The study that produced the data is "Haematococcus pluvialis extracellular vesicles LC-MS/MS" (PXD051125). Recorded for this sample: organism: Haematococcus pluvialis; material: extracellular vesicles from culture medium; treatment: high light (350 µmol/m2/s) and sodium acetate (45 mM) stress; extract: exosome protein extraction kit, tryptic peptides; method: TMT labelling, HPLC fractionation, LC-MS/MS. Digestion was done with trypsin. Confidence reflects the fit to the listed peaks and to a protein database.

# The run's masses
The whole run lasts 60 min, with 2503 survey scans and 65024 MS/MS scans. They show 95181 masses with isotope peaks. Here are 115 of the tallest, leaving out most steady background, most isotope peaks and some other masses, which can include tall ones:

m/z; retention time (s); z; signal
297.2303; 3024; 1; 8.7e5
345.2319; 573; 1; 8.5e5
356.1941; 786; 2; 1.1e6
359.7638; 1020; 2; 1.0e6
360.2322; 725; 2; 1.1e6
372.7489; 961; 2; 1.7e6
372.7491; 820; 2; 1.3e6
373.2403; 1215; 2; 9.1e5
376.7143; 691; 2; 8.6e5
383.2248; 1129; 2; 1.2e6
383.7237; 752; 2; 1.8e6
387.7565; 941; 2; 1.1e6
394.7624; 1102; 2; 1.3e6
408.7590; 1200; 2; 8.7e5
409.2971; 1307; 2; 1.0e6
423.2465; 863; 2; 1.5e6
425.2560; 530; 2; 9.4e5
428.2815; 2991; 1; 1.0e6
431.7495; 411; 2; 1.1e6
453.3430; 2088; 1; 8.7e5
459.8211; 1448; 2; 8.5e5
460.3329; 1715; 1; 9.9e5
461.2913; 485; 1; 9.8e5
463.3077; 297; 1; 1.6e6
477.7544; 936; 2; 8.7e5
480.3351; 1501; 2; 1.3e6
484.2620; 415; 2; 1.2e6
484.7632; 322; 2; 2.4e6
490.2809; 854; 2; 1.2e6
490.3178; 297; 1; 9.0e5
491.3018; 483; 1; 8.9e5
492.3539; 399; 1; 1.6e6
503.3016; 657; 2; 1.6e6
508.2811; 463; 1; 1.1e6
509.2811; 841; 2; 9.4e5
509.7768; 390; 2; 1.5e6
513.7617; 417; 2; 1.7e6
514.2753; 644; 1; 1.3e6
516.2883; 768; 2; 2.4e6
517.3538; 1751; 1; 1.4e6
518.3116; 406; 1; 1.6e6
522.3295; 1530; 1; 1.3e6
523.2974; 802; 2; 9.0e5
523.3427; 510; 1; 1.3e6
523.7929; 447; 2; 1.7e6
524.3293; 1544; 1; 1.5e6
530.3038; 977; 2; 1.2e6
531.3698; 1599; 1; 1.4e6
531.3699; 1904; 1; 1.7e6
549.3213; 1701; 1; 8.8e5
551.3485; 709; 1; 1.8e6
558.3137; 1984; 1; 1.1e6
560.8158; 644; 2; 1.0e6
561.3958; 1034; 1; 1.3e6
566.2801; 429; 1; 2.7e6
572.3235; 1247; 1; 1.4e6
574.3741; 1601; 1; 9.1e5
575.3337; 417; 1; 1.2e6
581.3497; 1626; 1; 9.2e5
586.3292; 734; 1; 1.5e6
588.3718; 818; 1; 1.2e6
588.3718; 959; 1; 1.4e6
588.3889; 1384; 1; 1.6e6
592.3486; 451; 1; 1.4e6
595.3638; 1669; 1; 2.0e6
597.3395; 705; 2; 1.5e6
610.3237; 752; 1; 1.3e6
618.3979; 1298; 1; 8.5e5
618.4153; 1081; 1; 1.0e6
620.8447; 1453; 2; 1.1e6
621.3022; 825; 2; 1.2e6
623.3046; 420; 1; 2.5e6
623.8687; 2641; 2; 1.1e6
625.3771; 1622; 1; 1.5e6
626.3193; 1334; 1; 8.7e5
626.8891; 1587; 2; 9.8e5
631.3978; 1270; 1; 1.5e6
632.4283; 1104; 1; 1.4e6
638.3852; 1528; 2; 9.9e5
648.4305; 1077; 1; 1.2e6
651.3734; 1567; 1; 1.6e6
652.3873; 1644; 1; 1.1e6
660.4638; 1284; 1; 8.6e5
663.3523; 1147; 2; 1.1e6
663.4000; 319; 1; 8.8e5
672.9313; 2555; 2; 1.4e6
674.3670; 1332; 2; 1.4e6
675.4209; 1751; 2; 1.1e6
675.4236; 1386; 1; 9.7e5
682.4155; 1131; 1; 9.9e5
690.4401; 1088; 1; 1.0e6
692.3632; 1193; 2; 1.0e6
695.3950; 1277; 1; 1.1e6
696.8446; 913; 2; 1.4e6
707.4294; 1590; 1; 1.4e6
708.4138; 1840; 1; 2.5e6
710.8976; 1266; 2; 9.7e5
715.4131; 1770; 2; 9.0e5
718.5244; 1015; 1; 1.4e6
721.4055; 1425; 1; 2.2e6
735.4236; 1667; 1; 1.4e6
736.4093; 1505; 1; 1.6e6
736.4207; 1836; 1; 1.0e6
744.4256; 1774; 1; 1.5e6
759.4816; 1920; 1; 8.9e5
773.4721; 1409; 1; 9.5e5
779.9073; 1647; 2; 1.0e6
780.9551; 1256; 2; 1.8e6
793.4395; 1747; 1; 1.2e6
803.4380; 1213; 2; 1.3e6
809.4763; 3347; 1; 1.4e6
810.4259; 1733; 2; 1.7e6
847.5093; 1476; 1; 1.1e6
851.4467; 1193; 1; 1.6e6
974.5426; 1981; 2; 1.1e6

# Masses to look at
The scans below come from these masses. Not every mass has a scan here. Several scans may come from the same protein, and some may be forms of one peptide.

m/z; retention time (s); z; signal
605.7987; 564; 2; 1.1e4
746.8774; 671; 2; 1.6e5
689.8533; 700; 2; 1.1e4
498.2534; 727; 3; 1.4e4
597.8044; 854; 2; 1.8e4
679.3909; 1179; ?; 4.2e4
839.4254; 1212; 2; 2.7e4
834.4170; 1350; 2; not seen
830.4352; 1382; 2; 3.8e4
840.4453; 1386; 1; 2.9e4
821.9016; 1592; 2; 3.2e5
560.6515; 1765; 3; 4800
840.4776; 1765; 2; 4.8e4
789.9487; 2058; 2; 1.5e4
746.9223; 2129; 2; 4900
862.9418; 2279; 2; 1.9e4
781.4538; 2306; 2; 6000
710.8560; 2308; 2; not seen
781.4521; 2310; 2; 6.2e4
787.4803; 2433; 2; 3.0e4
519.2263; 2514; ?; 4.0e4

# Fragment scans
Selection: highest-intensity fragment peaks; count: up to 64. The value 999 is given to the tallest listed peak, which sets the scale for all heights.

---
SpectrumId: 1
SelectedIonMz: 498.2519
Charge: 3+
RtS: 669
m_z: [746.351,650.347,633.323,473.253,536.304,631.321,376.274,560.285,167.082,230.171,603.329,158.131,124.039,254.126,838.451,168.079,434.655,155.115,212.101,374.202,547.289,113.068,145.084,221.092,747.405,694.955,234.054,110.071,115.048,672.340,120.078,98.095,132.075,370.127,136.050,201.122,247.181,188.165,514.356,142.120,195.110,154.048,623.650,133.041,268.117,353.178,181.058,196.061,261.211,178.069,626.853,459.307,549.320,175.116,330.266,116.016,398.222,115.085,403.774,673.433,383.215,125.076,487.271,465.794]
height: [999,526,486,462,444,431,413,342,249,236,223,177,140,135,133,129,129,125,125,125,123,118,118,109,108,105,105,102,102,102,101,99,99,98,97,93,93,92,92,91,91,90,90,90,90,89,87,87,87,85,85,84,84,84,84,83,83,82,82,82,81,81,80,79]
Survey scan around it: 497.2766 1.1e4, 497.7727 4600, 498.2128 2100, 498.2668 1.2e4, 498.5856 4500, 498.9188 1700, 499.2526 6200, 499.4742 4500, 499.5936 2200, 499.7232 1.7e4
Top candidate: (+229.16)-NESADPNC(+57.02)K(+229.16)
Chance of being right: 99%
Fragment annotation: imm C(cam) (133.041), int PN (212.101), tag ion (230.171), y4²⁺ (374.202), y1 (376.274), b2 (473.253), y2 (536.304), b3 (560.285), a4 (603.329), b4 (631.321), y3-NH3 (633.323), y3 (650.347), b5 (746.351), y4 (747.405)

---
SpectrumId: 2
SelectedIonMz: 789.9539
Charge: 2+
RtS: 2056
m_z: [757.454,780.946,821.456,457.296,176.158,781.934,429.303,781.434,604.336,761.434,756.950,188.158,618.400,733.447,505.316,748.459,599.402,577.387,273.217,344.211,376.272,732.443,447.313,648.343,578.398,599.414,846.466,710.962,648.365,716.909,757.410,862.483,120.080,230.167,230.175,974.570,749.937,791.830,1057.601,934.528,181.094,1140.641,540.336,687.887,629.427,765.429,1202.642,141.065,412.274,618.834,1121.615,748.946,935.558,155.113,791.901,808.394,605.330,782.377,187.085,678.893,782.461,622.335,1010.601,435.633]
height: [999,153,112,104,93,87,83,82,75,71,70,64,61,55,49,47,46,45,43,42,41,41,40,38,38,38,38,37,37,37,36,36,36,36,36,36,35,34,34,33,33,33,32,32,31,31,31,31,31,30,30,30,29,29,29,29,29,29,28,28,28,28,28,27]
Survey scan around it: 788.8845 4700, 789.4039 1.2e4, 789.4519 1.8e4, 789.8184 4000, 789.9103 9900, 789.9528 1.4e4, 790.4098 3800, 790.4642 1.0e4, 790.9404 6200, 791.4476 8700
Top candidate: (+229.16)-NIM(+15.99)IENIEK(+229.16) isolated at M+1
Chance of being right: 99%
Fragment annotation: tag ion (230.167), b1 (344.211), y1 (376.272), a2 (429.303), b2 (457.296), y2 (505.316), b3-CH4SO (540.336), b3 (604.336), y3 (618.400), y4 (732.443), y4+i (733.447), parent-CH4SO²⁺ (757.454), parent-NH3²⁺ (780.946), b5-CH4SO (782.461), b5 (846.466), y6 (974.570), y7-CH4SO (1057.601), y7 (1121.615), b8 (1202.642)

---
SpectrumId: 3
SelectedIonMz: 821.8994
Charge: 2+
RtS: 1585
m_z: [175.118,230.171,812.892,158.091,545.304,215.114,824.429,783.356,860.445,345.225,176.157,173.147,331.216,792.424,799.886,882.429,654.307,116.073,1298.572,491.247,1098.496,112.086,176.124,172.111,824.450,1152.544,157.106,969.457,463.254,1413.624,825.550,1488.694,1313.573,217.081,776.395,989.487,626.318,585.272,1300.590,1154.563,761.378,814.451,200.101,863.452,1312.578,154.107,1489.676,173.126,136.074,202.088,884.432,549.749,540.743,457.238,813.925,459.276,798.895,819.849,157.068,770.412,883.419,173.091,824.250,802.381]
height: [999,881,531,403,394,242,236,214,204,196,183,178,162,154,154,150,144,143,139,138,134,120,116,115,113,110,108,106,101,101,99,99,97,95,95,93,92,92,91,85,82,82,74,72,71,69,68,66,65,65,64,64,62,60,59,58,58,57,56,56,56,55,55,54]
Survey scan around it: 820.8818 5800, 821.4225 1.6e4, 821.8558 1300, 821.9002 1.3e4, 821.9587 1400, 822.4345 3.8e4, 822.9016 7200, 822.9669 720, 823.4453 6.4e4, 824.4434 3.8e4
Top candidate: (+229.16)-TC(+57.02)YEVSEAELGR
Chance of being right: 99%
Fragment annotation: imm R-NH3 (112.086), imm Y (136.074), y1-NH3 (158.091), y1 (175.118), y2-NH3 (215.114), int SE (217.081), tag ion (230.171), b1 (331.216), y3 (345.225), y4-NH3 (457.238), a2 (463.254), b2 (491.247), y5 (545.304), a3 (626.318), b3 (654.307), y7 (761.378), b4 (783.356), parent-H2O²⁺ (812.892), y8 (860.445), b5 (882.429), b6 (969.457), y9 (989.487), b7 (1098.496), y10 (1152.544), b9 (1298.572), y11 (1312.578), y11+i (1313.573)

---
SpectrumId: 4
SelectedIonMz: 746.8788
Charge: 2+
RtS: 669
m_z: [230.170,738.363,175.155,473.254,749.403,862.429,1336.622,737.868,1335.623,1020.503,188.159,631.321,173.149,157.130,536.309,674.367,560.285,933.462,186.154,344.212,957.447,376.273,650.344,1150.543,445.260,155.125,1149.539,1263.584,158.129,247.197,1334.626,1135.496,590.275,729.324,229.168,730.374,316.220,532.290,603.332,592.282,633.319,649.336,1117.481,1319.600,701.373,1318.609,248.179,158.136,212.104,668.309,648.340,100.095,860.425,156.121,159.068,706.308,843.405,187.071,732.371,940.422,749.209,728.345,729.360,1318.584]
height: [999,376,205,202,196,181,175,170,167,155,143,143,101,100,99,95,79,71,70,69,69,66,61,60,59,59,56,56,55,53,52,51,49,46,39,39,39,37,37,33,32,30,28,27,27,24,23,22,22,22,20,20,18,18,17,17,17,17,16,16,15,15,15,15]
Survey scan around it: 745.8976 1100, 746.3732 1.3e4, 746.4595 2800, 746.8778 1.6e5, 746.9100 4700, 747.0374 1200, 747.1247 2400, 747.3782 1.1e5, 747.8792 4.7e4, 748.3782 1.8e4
Same neutral mass as scan 1, in a different charge state and at about the same time. The peaks in common include scan 1's b2, b3, b4, y1, y2 and y3.
Top candidate: (+229.16)-NESADPNC(+57.02)K(+229.16)
Chance of being right: 99%
Fragment annotation: int AD (187.071), int PN (212.104), tag ion (230.170), a1 (316.220), b1 (344.212), y1 (376.273), a2 (445.260), b2 (473.254), a3 (532.290), y2 (536.309), b3 (560.285), a4 (603.332), b4 (631.321), y3-NH3 (633.319), y3 (650.344), b5-H2O (728.345), b5-NH3 (729.324), y4-NH3 (730.374), parent-H2O²⁺ (737.868), parent-NH3²⁺ (738.363), b6 (843.405), y5 (862.429), y6 (933.462), b7-NH3 (940.422), b7 (957.447), y7 (1020.503), b8 (1117.481), y8 (1149.539), y8+i (1150.543)

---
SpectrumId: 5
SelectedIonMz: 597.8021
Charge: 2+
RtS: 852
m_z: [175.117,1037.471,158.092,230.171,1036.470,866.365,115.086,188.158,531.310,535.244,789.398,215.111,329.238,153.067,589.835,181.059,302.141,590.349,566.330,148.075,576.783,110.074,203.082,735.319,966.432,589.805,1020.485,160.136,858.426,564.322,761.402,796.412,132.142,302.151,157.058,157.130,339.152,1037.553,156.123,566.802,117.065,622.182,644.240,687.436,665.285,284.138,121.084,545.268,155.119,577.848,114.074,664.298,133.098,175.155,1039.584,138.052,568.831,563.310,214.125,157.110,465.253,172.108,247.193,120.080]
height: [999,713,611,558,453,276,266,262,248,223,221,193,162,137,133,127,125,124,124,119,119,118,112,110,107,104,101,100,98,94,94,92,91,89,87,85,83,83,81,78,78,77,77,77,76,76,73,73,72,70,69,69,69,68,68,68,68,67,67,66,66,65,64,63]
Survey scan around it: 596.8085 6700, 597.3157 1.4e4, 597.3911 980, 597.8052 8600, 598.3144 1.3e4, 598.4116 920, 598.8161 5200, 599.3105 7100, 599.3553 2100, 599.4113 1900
Top candidate: (+229.16)-VMAEESSGR
Chance of being right: 99%
Fragment annotation: y1-NH3 (158.092), y1 (175.117), y2-NH3 (215.111), tag ion (230.171), b1 (329.238), b3 (531.310), y5 (535.244), y7 (735.319), a5 (761.402), b5 (789.398), b6-H2O (858.426), y8 (866.365), b8 (1020.485)

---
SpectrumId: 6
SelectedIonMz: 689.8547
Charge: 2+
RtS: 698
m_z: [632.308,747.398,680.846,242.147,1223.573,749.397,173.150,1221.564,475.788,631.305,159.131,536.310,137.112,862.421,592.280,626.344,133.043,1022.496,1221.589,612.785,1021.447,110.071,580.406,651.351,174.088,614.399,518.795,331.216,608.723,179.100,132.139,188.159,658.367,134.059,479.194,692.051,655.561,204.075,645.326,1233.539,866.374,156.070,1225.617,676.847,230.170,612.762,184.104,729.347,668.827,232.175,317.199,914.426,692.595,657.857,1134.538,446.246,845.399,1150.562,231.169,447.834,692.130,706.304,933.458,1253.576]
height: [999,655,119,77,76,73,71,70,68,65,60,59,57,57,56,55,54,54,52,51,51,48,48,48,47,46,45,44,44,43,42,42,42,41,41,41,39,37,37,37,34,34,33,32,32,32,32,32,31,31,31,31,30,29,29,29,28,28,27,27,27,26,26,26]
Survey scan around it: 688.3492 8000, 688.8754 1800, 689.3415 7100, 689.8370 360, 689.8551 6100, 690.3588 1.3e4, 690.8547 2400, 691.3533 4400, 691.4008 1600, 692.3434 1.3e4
Relative to scan 1, the neutral mass is about 114.04 Da lighter. Shared peaks include scan 1's y2 and y4. Moved by the same mass: that scan's b3 to 446.246 (b2 here), b5 to 632.308 (b4 here).
Top candidate: (+229.16)-ESADPNC(+57.02)K(+229.16)
Chance of being right: 85%
Competing matches: other (15%)
Fragment annotation: imm C(cam) (133.043), tag ion (230.170), a1 (331.216), b2 (446.246), y2 (536.310), b4 (632.308), parent-H2O²⁺ (680.846), y4 (747.398), y5-NH3 (845.399), y5 (862.421), y6 (933.458)

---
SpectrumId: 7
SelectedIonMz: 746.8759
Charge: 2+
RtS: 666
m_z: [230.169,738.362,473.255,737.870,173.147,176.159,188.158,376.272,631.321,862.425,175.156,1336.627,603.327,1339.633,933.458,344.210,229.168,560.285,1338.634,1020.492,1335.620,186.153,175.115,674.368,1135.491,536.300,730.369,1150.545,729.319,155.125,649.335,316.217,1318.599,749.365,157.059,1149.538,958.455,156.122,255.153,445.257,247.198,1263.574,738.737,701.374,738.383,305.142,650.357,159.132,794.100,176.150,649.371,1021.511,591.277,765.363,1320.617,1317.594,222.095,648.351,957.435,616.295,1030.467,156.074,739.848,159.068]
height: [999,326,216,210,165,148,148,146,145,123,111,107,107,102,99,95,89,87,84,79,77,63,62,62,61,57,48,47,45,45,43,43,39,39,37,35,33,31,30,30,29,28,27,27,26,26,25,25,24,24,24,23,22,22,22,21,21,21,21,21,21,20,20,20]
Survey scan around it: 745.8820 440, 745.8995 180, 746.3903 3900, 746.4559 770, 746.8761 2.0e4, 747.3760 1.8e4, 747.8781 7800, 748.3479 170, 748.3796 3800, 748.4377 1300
Same neutral mass as scan 1, in a different charge state and at about the same time. Shared peaks include scan 1's b2, b3, b4, y1, y2 and y3.
Top candidate: (+229.16)-NESADPNC(+57.02)K(+229.16)
Chance of being right: 99%
Fragment annotation: tag ion (230.169), a1 (316.217), b1 (344.210), y1 (376.272), a2 (445.257), b2 (473.255), y2 (536.300), b3 (560.285), a4 (603.327), b4 (631.321), y3 (650.357), b5-NH3 (729.319), y4-NH3 (730.369), parent-H2O²⁺ (737.870), parent-NH3²⁺ (738.362), y5 (862.425), y6 (933.458), b7 (957.435), y7 (1020.492), y8 (1149.538), y8+i (1150.545)

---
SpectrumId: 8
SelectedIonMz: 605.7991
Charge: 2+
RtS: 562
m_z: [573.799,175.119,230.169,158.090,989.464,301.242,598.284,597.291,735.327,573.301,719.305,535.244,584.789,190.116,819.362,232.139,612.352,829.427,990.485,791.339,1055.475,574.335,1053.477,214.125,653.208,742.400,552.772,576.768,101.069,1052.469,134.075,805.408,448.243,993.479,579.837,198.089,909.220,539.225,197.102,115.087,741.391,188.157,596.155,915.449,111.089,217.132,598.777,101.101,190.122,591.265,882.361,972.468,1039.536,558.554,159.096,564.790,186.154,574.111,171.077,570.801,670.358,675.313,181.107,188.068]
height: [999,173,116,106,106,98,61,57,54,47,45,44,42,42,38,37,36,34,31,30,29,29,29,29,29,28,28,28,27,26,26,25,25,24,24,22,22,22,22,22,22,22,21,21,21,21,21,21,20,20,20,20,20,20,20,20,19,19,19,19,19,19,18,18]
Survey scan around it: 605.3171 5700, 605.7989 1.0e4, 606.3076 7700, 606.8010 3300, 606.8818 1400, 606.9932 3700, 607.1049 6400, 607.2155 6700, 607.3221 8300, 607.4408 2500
Against scan 5, this peptide measures about 15.99 Da heavier. Shared peaks include scan 5's y1, y5 and y7. Moved by the same mass: scan 5's b5 to 805.408, y8 to 882.361.
Top candidate: (+229.16)-VM(+15.99)AEESSGR
Chance of being right: 99%
Fragment annotation: y1-NH3 (158.090), y1 (175.119), tag ion (230.169), y2 (232.139), a1 (301.242), y5 (535.244), parent-CH4SO²⁺ (573.799), parent-NH3²⁺ (597.291), b4-CH4SO (612.352), y7 (735.327), b5 (805.408), y8 (882.361)

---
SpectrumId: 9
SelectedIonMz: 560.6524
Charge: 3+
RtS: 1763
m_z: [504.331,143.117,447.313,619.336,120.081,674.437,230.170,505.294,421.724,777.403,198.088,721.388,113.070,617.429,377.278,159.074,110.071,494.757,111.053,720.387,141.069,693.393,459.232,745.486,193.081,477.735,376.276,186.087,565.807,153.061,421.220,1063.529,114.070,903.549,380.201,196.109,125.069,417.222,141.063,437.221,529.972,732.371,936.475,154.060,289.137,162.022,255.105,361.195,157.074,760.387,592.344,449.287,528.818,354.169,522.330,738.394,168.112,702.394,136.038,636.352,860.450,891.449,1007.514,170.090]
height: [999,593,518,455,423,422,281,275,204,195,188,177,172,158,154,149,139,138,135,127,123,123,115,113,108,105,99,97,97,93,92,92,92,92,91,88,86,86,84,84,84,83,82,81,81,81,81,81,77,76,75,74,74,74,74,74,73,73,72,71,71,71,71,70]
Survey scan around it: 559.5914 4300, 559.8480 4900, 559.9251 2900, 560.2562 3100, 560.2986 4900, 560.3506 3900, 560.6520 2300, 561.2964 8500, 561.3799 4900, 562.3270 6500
Top candidate: (+229.16)-AFGNTGTGAGLGAK(+229.16)
Chance of being right: 99%
Fragment annotation: imm F (120.081), int GAG (186.087), tag ion (230.170), y1 (376.276), y2 (447.313), y3 (504.331), b3 (505.294), y4 (617.429), b4 (619.336), y5 (674.437), b5 (720.387), y6 (745.486), b6-NH3 (760.387), b6 (777.403), b7-H2O (860.450), y8 (903.549), b10 (1063.529)

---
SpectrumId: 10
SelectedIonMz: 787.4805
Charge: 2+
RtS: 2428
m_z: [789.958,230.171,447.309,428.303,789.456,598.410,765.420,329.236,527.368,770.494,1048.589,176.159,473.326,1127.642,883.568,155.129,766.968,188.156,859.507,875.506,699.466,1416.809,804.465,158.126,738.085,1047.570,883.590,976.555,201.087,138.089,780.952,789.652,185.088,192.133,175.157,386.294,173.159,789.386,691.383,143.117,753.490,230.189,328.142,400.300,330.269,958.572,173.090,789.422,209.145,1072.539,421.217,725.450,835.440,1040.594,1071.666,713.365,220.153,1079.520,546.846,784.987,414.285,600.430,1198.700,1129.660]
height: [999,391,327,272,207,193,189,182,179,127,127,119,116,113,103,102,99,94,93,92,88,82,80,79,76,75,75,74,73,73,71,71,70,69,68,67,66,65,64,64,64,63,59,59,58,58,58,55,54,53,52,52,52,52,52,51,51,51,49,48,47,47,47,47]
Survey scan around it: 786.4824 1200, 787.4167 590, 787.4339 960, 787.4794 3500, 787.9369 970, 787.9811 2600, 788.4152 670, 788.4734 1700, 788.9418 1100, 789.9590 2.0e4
Top candidate: (+229.16)-VVVATALEDAK(+229.16)
Chance of being right: 99%
Fragment annotation: tag ion (230.171), b1 (329.236), b2 (428.303), y2 (447.309), b3 (527.368), b4 (598.410), y4 (691.383), b5 (699.466), b6 (770.494), y5 (804.465), y6 (875.506), b7 (883.590), y7 (976.555), y8 (1047.570), b9 (1127.642), b10 (1198.700)

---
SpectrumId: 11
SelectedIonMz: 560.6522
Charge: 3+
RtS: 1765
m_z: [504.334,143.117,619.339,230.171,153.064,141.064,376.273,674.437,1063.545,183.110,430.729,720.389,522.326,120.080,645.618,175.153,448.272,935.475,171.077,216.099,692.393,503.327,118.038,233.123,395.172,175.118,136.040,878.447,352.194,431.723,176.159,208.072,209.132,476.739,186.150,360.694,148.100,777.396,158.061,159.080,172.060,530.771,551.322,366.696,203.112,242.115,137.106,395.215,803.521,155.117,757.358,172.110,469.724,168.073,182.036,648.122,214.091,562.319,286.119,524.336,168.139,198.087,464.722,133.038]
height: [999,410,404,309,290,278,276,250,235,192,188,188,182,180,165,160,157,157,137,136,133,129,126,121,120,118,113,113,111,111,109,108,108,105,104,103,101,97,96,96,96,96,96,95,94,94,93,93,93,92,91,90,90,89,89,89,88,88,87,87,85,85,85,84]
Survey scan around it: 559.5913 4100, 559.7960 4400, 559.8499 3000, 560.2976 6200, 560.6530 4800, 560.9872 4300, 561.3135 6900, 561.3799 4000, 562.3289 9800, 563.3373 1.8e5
The same precursor as scan 9 and at about the same time. The peaks in common include scan 9's b4, b5, b6, b10, y1, y3 and y5.
Top candidate: (+229.16)-AFGNTGTGAGLGAK(+229.16)
Chance of being right: 99%
Fragment annotation: imm F (120.080), int GTG-H2O (198.087), int GTG (216.099), tag ion (230.171), y1 (376.273), b2 (448.272), y3 (504.334), b4 (619.339), y5 (674.437), a5 (692.393), b5 (720.389), b6 (777.396), b7 (878.447), b8 (935.475), b10 (1063.545)

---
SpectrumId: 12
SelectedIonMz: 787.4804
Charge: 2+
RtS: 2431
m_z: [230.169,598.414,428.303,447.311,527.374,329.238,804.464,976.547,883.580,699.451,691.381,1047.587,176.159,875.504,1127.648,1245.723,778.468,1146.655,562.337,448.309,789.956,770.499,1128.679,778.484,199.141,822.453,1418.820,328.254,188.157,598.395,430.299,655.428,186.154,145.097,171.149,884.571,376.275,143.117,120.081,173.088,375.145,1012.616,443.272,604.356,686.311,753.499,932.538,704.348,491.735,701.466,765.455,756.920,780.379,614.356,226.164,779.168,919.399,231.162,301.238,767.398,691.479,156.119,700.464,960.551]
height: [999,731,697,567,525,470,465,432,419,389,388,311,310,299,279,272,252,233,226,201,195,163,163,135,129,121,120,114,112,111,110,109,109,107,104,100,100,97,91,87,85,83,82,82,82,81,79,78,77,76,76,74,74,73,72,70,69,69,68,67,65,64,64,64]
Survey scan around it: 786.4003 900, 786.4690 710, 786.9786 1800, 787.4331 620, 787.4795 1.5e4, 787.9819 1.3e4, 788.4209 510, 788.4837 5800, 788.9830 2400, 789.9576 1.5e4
The same precursor as scan 10 and at about the same time. The peaks in common include scan 10's b7, b9, y2, y4, y5, y6, y7 and y8.
Top candidate: (+229.16)-VVVATALEDAK(+229.16)
Chance of being right: 99%
Fragment annotation: tag ion (230.169), b1 (329.238), y1 (376.275), b2 (428.303), y2 (447.311), b3 (527.374), y3 (562.337), b4 (598.414), y10-H2O²⁺ (614.356), y4 (691.381), b5 (699.451), b6 (770.499), parent-H2O²⁺ (778.484), y5 (804.464), y6 (875.504), b7 (883.580), y7 (976.547), b8 (1012.616), y8 (1047.587), b9 (1127.648), y9 (1146.655), y10 (1245.723)

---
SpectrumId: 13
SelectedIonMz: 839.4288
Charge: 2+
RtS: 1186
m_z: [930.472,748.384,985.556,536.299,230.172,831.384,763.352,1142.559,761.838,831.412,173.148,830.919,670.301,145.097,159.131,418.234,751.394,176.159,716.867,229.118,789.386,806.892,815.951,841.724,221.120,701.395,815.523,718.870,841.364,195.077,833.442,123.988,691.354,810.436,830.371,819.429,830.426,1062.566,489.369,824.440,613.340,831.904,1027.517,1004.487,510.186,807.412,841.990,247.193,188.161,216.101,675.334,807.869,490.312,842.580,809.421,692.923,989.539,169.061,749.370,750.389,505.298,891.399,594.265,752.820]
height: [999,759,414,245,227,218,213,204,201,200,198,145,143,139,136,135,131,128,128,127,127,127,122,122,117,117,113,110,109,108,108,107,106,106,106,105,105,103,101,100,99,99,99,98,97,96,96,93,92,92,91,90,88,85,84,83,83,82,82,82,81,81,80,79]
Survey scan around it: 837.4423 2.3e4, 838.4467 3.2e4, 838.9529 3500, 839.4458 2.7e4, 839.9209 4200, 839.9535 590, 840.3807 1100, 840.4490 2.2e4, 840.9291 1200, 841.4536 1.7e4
Top candidate: unknown

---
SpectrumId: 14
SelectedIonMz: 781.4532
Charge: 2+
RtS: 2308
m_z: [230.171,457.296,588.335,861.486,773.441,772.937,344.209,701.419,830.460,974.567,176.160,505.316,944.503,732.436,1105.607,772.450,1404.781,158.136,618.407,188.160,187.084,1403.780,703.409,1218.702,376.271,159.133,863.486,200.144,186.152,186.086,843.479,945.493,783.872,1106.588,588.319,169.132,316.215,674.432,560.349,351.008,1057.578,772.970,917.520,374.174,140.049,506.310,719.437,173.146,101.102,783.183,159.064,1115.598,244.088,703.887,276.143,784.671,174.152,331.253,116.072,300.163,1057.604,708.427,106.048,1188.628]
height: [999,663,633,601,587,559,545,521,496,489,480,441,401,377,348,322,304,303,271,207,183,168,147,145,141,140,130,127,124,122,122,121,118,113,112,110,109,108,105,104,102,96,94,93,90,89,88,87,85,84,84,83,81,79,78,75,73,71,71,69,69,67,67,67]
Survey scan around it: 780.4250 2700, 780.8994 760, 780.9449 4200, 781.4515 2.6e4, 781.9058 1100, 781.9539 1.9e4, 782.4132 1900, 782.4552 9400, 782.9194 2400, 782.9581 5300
Top candidate: (+229.16)-NIMIENIEK(+229.16)
Chance of being right: 99%
Fragment annotation: tag ion (230.171), a1 (316.215), b1 (344.209), int MIE (374.174), y1 (376.271), b2 (457.296), y2 (505.316), b3 (588.335), b4 (701.419), y4 (732.436), parent-H2O²⁺ (772.450), parent-NH3²⁺ (772.937), parent-NH3²⁺+i (773.441), b5 (830.460), y5-H2O (843.479), y5 (861.486), b6 (944.503), y6 (974.567), y7 (1105.607), y8 (1218.702)

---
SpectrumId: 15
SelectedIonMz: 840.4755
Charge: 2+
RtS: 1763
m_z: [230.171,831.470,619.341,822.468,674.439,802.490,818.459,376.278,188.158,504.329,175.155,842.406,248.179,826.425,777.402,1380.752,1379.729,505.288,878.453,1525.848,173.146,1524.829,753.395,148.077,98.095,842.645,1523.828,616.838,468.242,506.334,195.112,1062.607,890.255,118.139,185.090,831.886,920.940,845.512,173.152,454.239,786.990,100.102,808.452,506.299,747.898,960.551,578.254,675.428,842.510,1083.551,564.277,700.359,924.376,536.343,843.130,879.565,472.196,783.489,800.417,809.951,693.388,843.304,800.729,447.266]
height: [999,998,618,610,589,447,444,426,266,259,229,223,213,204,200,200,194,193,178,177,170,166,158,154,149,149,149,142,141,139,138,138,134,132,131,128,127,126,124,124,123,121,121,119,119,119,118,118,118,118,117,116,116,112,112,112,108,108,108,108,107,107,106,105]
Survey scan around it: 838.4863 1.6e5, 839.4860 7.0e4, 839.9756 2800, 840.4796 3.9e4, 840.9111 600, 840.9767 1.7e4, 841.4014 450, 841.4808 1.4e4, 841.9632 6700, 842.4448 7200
Same neutral mass as scan 9, at another charge and at about the same time. Recurring here: that scan's b3, b4, b6, y1, y3 and y5.
Top candidate: (+229.16)-AFGNTGTGAGLGAK(+229.16)
Chance of being right: 99%
Fragment annotation: y1 (376.278), y3 (504.329), b3 (505.288), y12²⁺ (616.838), b4 (619.341), y5 (674.439), b6 (777.402), y7 (802.490), parent-H2O²⁺ (831.470), b7 (878.453), y9 (960.551), y13 (1379.729)

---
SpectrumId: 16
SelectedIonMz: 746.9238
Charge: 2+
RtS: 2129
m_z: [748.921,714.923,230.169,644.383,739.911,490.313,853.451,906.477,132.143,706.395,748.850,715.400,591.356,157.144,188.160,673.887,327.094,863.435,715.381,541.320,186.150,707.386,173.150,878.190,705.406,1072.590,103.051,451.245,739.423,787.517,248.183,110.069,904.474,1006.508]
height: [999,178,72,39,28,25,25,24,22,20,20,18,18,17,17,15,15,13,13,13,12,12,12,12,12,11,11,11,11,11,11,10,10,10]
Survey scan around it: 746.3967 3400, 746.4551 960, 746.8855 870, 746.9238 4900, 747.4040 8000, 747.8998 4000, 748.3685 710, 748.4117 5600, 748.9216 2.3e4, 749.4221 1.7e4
Top candidate: (+229.16)-LM(+15.99)DLADVNK(+229.16)
Chance of being right: 30%
Competing matches: other (70%)
Fragment annotation: tag ion (230.169), y2 (490.313), b3-CH4SO (541.320), parent-CH4SO²⁺ (714.923), b6 (904.474)

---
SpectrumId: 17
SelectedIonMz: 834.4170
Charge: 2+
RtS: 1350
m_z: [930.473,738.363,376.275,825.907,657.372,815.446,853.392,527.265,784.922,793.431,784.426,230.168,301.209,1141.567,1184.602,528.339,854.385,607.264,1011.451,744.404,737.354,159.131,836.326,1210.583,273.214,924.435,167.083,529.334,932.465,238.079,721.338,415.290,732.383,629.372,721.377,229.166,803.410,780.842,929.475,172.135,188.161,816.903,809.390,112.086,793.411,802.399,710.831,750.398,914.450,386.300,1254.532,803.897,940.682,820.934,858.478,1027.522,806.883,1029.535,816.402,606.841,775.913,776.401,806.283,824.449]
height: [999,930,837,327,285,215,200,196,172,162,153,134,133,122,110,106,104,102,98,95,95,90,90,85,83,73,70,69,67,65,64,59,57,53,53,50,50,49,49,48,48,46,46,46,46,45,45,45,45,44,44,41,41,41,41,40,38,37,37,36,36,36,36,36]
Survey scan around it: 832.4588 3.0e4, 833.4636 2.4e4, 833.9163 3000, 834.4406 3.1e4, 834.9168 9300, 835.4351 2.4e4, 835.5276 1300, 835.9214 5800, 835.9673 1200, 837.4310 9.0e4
Top candidate: (+229.16)-ALNESADPNC(+47.98)K(+229.16)
Chance of being right: 90%
Fragment annotation: tag ion (230.168), a1 (273.214), b1 (301.209), y1 (376.275), a2 (386.300), y2 (527.265), b3 (528.339), b4 (657.372), y4-NH3 (721.338), y4 (738.363), b5 (744.404), b6 (815.446), parent-NH3²⁺ (825.907), y5 (853.392), y6 (924.435), b7 (930.473), y7 (1011.451), b8 (1027.522), b9 (1141.567), y9 (1254.532)

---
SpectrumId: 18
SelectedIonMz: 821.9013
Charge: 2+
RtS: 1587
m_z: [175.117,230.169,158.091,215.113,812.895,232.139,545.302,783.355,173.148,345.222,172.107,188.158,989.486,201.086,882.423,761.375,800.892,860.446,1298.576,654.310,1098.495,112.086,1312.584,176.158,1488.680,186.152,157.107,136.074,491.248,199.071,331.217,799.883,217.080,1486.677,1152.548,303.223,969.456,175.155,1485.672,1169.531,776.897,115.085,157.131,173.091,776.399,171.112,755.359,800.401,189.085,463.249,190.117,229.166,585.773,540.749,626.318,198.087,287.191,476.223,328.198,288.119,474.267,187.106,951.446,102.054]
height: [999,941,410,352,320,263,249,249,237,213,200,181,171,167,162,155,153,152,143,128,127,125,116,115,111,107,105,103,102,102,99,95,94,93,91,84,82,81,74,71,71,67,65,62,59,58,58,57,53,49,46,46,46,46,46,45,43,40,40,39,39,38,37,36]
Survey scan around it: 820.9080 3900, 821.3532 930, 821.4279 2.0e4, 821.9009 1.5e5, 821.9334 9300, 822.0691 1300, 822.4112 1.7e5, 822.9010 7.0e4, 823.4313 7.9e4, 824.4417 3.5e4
The same precursor as scan 3 and at about the same time. The peaks in common include scan 3's y1, y3, y5, y7, y8, y9, y10 and y11.
Top candidate: (+229.16)-TC(+57.02)YEVSEAELGR
Chance of being right: 99%
Fragment annotation: imm E (102.054), imm R-NH3 (112.086), imm Y (136.074), y1-H2O (157.107), y1-NH3 (158.091), int LG (171.112), int EA-CO (173.091), y1 (175.117), int VS (187.106), int SE-CO (189.085), int SE-H2O (199.071), int EA (201.086), y2-NH3 (215.113), int SE (217.080), tag ion (230.169), y2 (232.139), int SEA (288.119), a1 (303.223), y3-NH3 (328.198), b1 (331.217), y3 (345.222), a2 (463.249), y4 (474.267), b2 (491.248), y5 (545.302), a3 (626.318), b3 (654.310), a4 (755.359), y7 (761.375), b4 (783.355), parent-H2O²⁺ (812.895), y8 (860.446), b5 (882.423), b6-H2O (951.446), b6 (969.456), y9 (989.486), b7 (1098.495), y10 (1152.548), b8 (1169.531), b9 (1298.576), y11 (1312.584)

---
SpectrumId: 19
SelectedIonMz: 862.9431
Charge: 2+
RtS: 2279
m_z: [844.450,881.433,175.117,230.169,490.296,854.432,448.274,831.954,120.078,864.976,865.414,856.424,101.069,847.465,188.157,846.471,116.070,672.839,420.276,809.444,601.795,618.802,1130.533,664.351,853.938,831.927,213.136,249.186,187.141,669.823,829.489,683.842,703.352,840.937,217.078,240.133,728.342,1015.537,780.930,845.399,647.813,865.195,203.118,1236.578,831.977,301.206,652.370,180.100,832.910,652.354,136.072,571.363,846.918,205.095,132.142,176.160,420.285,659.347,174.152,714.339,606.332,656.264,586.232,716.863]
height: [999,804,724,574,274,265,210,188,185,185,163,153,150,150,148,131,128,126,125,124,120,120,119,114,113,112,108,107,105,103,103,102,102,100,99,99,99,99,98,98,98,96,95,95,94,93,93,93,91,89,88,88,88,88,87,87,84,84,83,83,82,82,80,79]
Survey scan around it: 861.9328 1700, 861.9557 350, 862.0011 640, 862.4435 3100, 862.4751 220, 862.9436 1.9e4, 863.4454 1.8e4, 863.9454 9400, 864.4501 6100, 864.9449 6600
Top candidate: (+229.16)-AFFGNDPAADTITR
Chance of being right: 99%
Fragment annotation: imm F (120.078), y1 (175.117), int FG (205.095), tag ion (230.169), int PAA (240.133), b1 (301.206), b2 (448.274), y4 (490.296), b4 (652.370), y8 (844.450), parent-H2O²⁺ (853.938), parent-NH3²⁺ (854.432), b6 (881.433), y11 (1130.533)

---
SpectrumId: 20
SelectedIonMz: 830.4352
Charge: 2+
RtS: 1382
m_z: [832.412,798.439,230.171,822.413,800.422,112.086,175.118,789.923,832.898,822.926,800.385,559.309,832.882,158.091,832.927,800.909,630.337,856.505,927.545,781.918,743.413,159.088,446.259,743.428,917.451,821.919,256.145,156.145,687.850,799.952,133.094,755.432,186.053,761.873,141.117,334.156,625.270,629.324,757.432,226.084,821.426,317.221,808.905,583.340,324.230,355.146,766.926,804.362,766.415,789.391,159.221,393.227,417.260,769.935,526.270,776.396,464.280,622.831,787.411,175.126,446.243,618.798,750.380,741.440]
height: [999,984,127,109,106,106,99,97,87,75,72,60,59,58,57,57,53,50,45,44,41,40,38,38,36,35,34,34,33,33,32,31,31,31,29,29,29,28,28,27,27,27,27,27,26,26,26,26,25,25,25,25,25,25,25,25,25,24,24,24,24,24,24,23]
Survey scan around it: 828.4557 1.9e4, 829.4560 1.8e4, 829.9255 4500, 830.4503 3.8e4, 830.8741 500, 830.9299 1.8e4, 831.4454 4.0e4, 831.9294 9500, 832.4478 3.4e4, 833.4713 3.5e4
Top candidate: (+229.16)-NTNALIAM(+15.99)ENAPR
Chance of being right: 65%
Competing matches: other (35%)
Fragment annotation: imm R-NH3 (112.086), y1-NH3 (158.091), y1 (175.118), tag ion (230.171), a2 (417.260), b3 (559.309), b4 (630.337), b5 (743.428), parent-CH4SO²⁺ (798.439), y7 (804.362), parent-H2O²⁺ (821.426), parent-NH3²⁺ (821.919), b6 (856.505), y8 (917.451), b7 (927.545)

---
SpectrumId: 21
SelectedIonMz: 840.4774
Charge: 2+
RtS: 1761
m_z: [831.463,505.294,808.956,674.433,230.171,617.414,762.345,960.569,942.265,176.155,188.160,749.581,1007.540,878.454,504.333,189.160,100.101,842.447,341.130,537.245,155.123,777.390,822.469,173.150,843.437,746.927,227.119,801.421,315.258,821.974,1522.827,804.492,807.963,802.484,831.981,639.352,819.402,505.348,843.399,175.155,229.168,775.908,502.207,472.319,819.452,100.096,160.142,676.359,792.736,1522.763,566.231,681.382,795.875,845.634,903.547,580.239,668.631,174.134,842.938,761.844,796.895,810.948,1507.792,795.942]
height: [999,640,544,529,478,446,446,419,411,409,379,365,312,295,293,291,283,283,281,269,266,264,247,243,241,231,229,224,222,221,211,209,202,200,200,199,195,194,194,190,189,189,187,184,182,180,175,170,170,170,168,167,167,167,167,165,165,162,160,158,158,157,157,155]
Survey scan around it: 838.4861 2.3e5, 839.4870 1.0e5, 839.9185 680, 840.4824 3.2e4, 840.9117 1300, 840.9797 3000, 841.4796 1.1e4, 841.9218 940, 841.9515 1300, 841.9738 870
Same precursor as scan 15 and at about the same time. Recurring here: scan 15's b3, b7, y3, y5, y7 and y9.
Top candidate: (+229.16)-AFGNTGTGAGLGAK(+229.16)
Chance of being right: 99%
Fragment annotation: tag ion (230.171), y3 (504.333), b3 (505.294), y4 (617.414), y5 (674.433), y13-H2O²⁺ (681.382), y7 (802.484), parent-H2O²⁺ (831.463), b7 (878.454), y8 (903.547), y9 (960.569)

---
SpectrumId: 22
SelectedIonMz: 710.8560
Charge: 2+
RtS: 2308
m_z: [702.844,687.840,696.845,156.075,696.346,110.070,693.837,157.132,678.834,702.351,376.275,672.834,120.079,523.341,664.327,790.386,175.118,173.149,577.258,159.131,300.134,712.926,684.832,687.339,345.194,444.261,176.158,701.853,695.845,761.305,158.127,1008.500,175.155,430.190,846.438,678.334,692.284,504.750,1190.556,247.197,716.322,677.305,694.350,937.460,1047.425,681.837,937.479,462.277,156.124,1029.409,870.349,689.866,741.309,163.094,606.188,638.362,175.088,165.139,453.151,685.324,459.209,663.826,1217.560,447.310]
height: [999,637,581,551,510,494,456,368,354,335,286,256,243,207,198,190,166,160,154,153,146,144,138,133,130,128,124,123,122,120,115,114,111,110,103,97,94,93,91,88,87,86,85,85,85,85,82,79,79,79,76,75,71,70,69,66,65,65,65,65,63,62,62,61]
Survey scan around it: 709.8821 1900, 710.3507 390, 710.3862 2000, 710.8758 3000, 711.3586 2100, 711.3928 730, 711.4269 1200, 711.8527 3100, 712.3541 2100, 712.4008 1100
Top candidate: (+229.16)-TEC(+57.02)GLFALGSH
Chance of being right: 70%
Competing matches: other (30%)
Fragment annotation: imm H (110.070), imm F (120.079), y1 (156.075), y3 (300.134), b4 (677.305), parent-H2O²⁺ (701.853), parent-NH3²⁺ (702.351), b5 (790.386), b6 (937.460), b7 (1008.500)

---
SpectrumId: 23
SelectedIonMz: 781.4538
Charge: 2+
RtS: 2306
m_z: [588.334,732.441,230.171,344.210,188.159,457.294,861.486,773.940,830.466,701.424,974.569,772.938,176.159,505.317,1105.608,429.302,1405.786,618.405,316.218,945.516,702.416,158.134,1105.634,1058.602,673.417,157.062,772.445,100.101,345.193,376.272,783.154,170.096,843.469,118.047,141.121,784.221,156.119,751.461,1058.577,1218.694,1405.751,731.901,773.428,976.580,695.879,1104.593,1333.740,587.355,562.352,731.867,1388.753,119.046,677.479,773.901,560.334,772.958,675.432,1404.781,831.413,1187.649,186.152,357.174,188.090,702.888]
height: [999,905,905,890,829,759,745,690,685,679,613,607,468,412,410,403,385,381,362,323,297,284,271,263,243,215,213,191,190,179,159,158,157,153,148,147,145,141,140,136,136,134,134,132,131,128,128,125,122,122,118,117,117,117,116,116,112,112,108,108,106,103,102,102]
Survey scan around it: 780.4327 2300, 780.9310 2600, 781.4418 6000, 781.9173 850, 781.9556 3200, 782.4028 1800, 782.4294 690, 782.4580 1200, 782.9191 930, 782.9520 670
Same precursor as scan 14 and at about the same time. The peaks in common include that scan's b5, y1, y2, y4, y5, y6, y7 and y8.
Top candidate: (+229.16)-NIMIENIEK(+229.16)
Chance of being right: 99%
Fragment annotation: tag ion (230.171), a1 (316.218), b1 (344.210), int IEN (357.174), y1 (376.272), a2 (429.302), b2 (457.294), y2 (505.317), a3 (560.334), b3 (588.334), y3 (618.405), b4 (701.424), y4 (732.441), parent-H2O²⁺ (772.445), parent-NH3²⁺ (772.938), b5 (830.466), y5-H2O (843.469), y5 (861.486), y6 (974.569), y7 (1105.608), y8 (1218.694)

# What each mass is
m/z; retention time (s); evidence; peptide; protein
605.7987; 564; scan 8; (+229.16)-VM(+15.99)AEESSGR; Uncharacterized protein (A0A699Z8D1)
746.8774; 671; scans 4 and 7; (+229.16)-NESADPNC(+57.02)K(+229.16); Malate dehydrogenase (A0A699YDV3)
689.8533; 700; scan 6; (+229.16)-ESADPNC(+57.02)K(+229.16); Malate dehydrogenase (A0A699YDV3)
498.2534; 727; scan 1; (+229.16)-NESADPNC(+57.02)K(+229.16); Malate dehydrogenase (A0A699YDV3)
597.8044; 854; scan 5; (+229.16)-VMAEESSGR; Uncharacterized protein (A0A699Z8D1)
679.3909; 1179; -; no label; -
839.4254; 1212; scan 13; no label; -
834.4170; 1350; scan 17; (+229.16)-ALNESADPNC(+47.98)K(+229.16); Malate dehydrogenase (A0A699YDV3)
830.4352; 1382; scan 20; (+229.16)-NTNALIAM(+15.99)ENAPR (uncertain); Malate dehydrogenase (A0A699YDV3), if the peptide is right
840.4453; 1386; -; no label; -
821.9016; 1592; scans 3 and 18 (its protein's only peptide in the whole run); (+229.16)-TC(+57.02)YEVSEAELGR; Peptidase M16 C-terminal domain-containing protein (A0A699YZX5) (rests on one peptide)
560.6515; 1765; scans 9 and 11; (+229.16)-AFGNTGTGAGLGAK(+229.16); Ribosome production factor 2 homolog (A0A699Z9I0)
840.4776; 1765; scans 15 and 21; (+229.16)-AFGNTGTGAGLGAK(+229.16); Ribosome production factor 2 homolog (A0A699Z9I0)
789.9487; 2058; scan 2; (+229.16)-NIM(+15.99)IENIEK(+229.16) isolated at M+1; Uncharacterized protein (A0A699Z8D1)
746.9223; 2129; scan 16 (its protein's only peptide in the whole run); (+229.16)-LM(+15.99)DLADVNK(+229.16) (only a guess); Putative thylakoid-associated phosphatase 38 (A0A699YFH1), if the peptide is right (rests on one peptide)
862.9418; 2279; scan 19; (+229.16)-AFFGNDPAADTITR; Uncharacterized protein (A0A699Z8D1)
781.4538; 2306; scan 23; (+229.16)-NIMIENIEK(+229.16); Uncharacterized protein (A0A699Z8D1)
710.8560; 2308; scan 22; (+229.16)-TEC(+57.02)GLFALGSH (uncertain); Ribosome production factor 2 homolog (A0A699Z9I0), if the peptide is right
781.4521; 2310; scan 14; (+229.16)-NIMIENIEK(+229.16); Uncharacterized protein (A0A699Z8D1)
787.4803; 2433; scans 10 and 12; (+229.16)-VVVATALEDAK(+229.16); Ribosome production factor 2 homolog (A0A699Z9I0)
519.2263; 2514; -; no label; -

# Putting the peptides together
- Scans 1, 4, 6, 7 and 17: 3 peptides of Malate dehydrogenase (HaLaN_03274, A0A699YDV3, Haematococcus lacustris). These scans cover residues 86-96 of its 320 residues. Scan 20 may belong here too.
- Scans 2, 5, 8, 14, 19 and 23: 3 peptides of Uncharacterized protein (HaLaN_11737, A0A699Z8D1, Haematococcus lacustris). These scans cover residues 68-76, 118-131 and 141-149 of its 237 residues.
- Scans 9, 10, 11, 12, 15 and 21: 2 peptides of Ribosome production factor 2 homolog (HaLaN_15038, A0A699Z9I0, Haematococcus lacustris). These scans cover residues 107-120 and 163-173 of its 219 residues. Scan 22 may belong here too.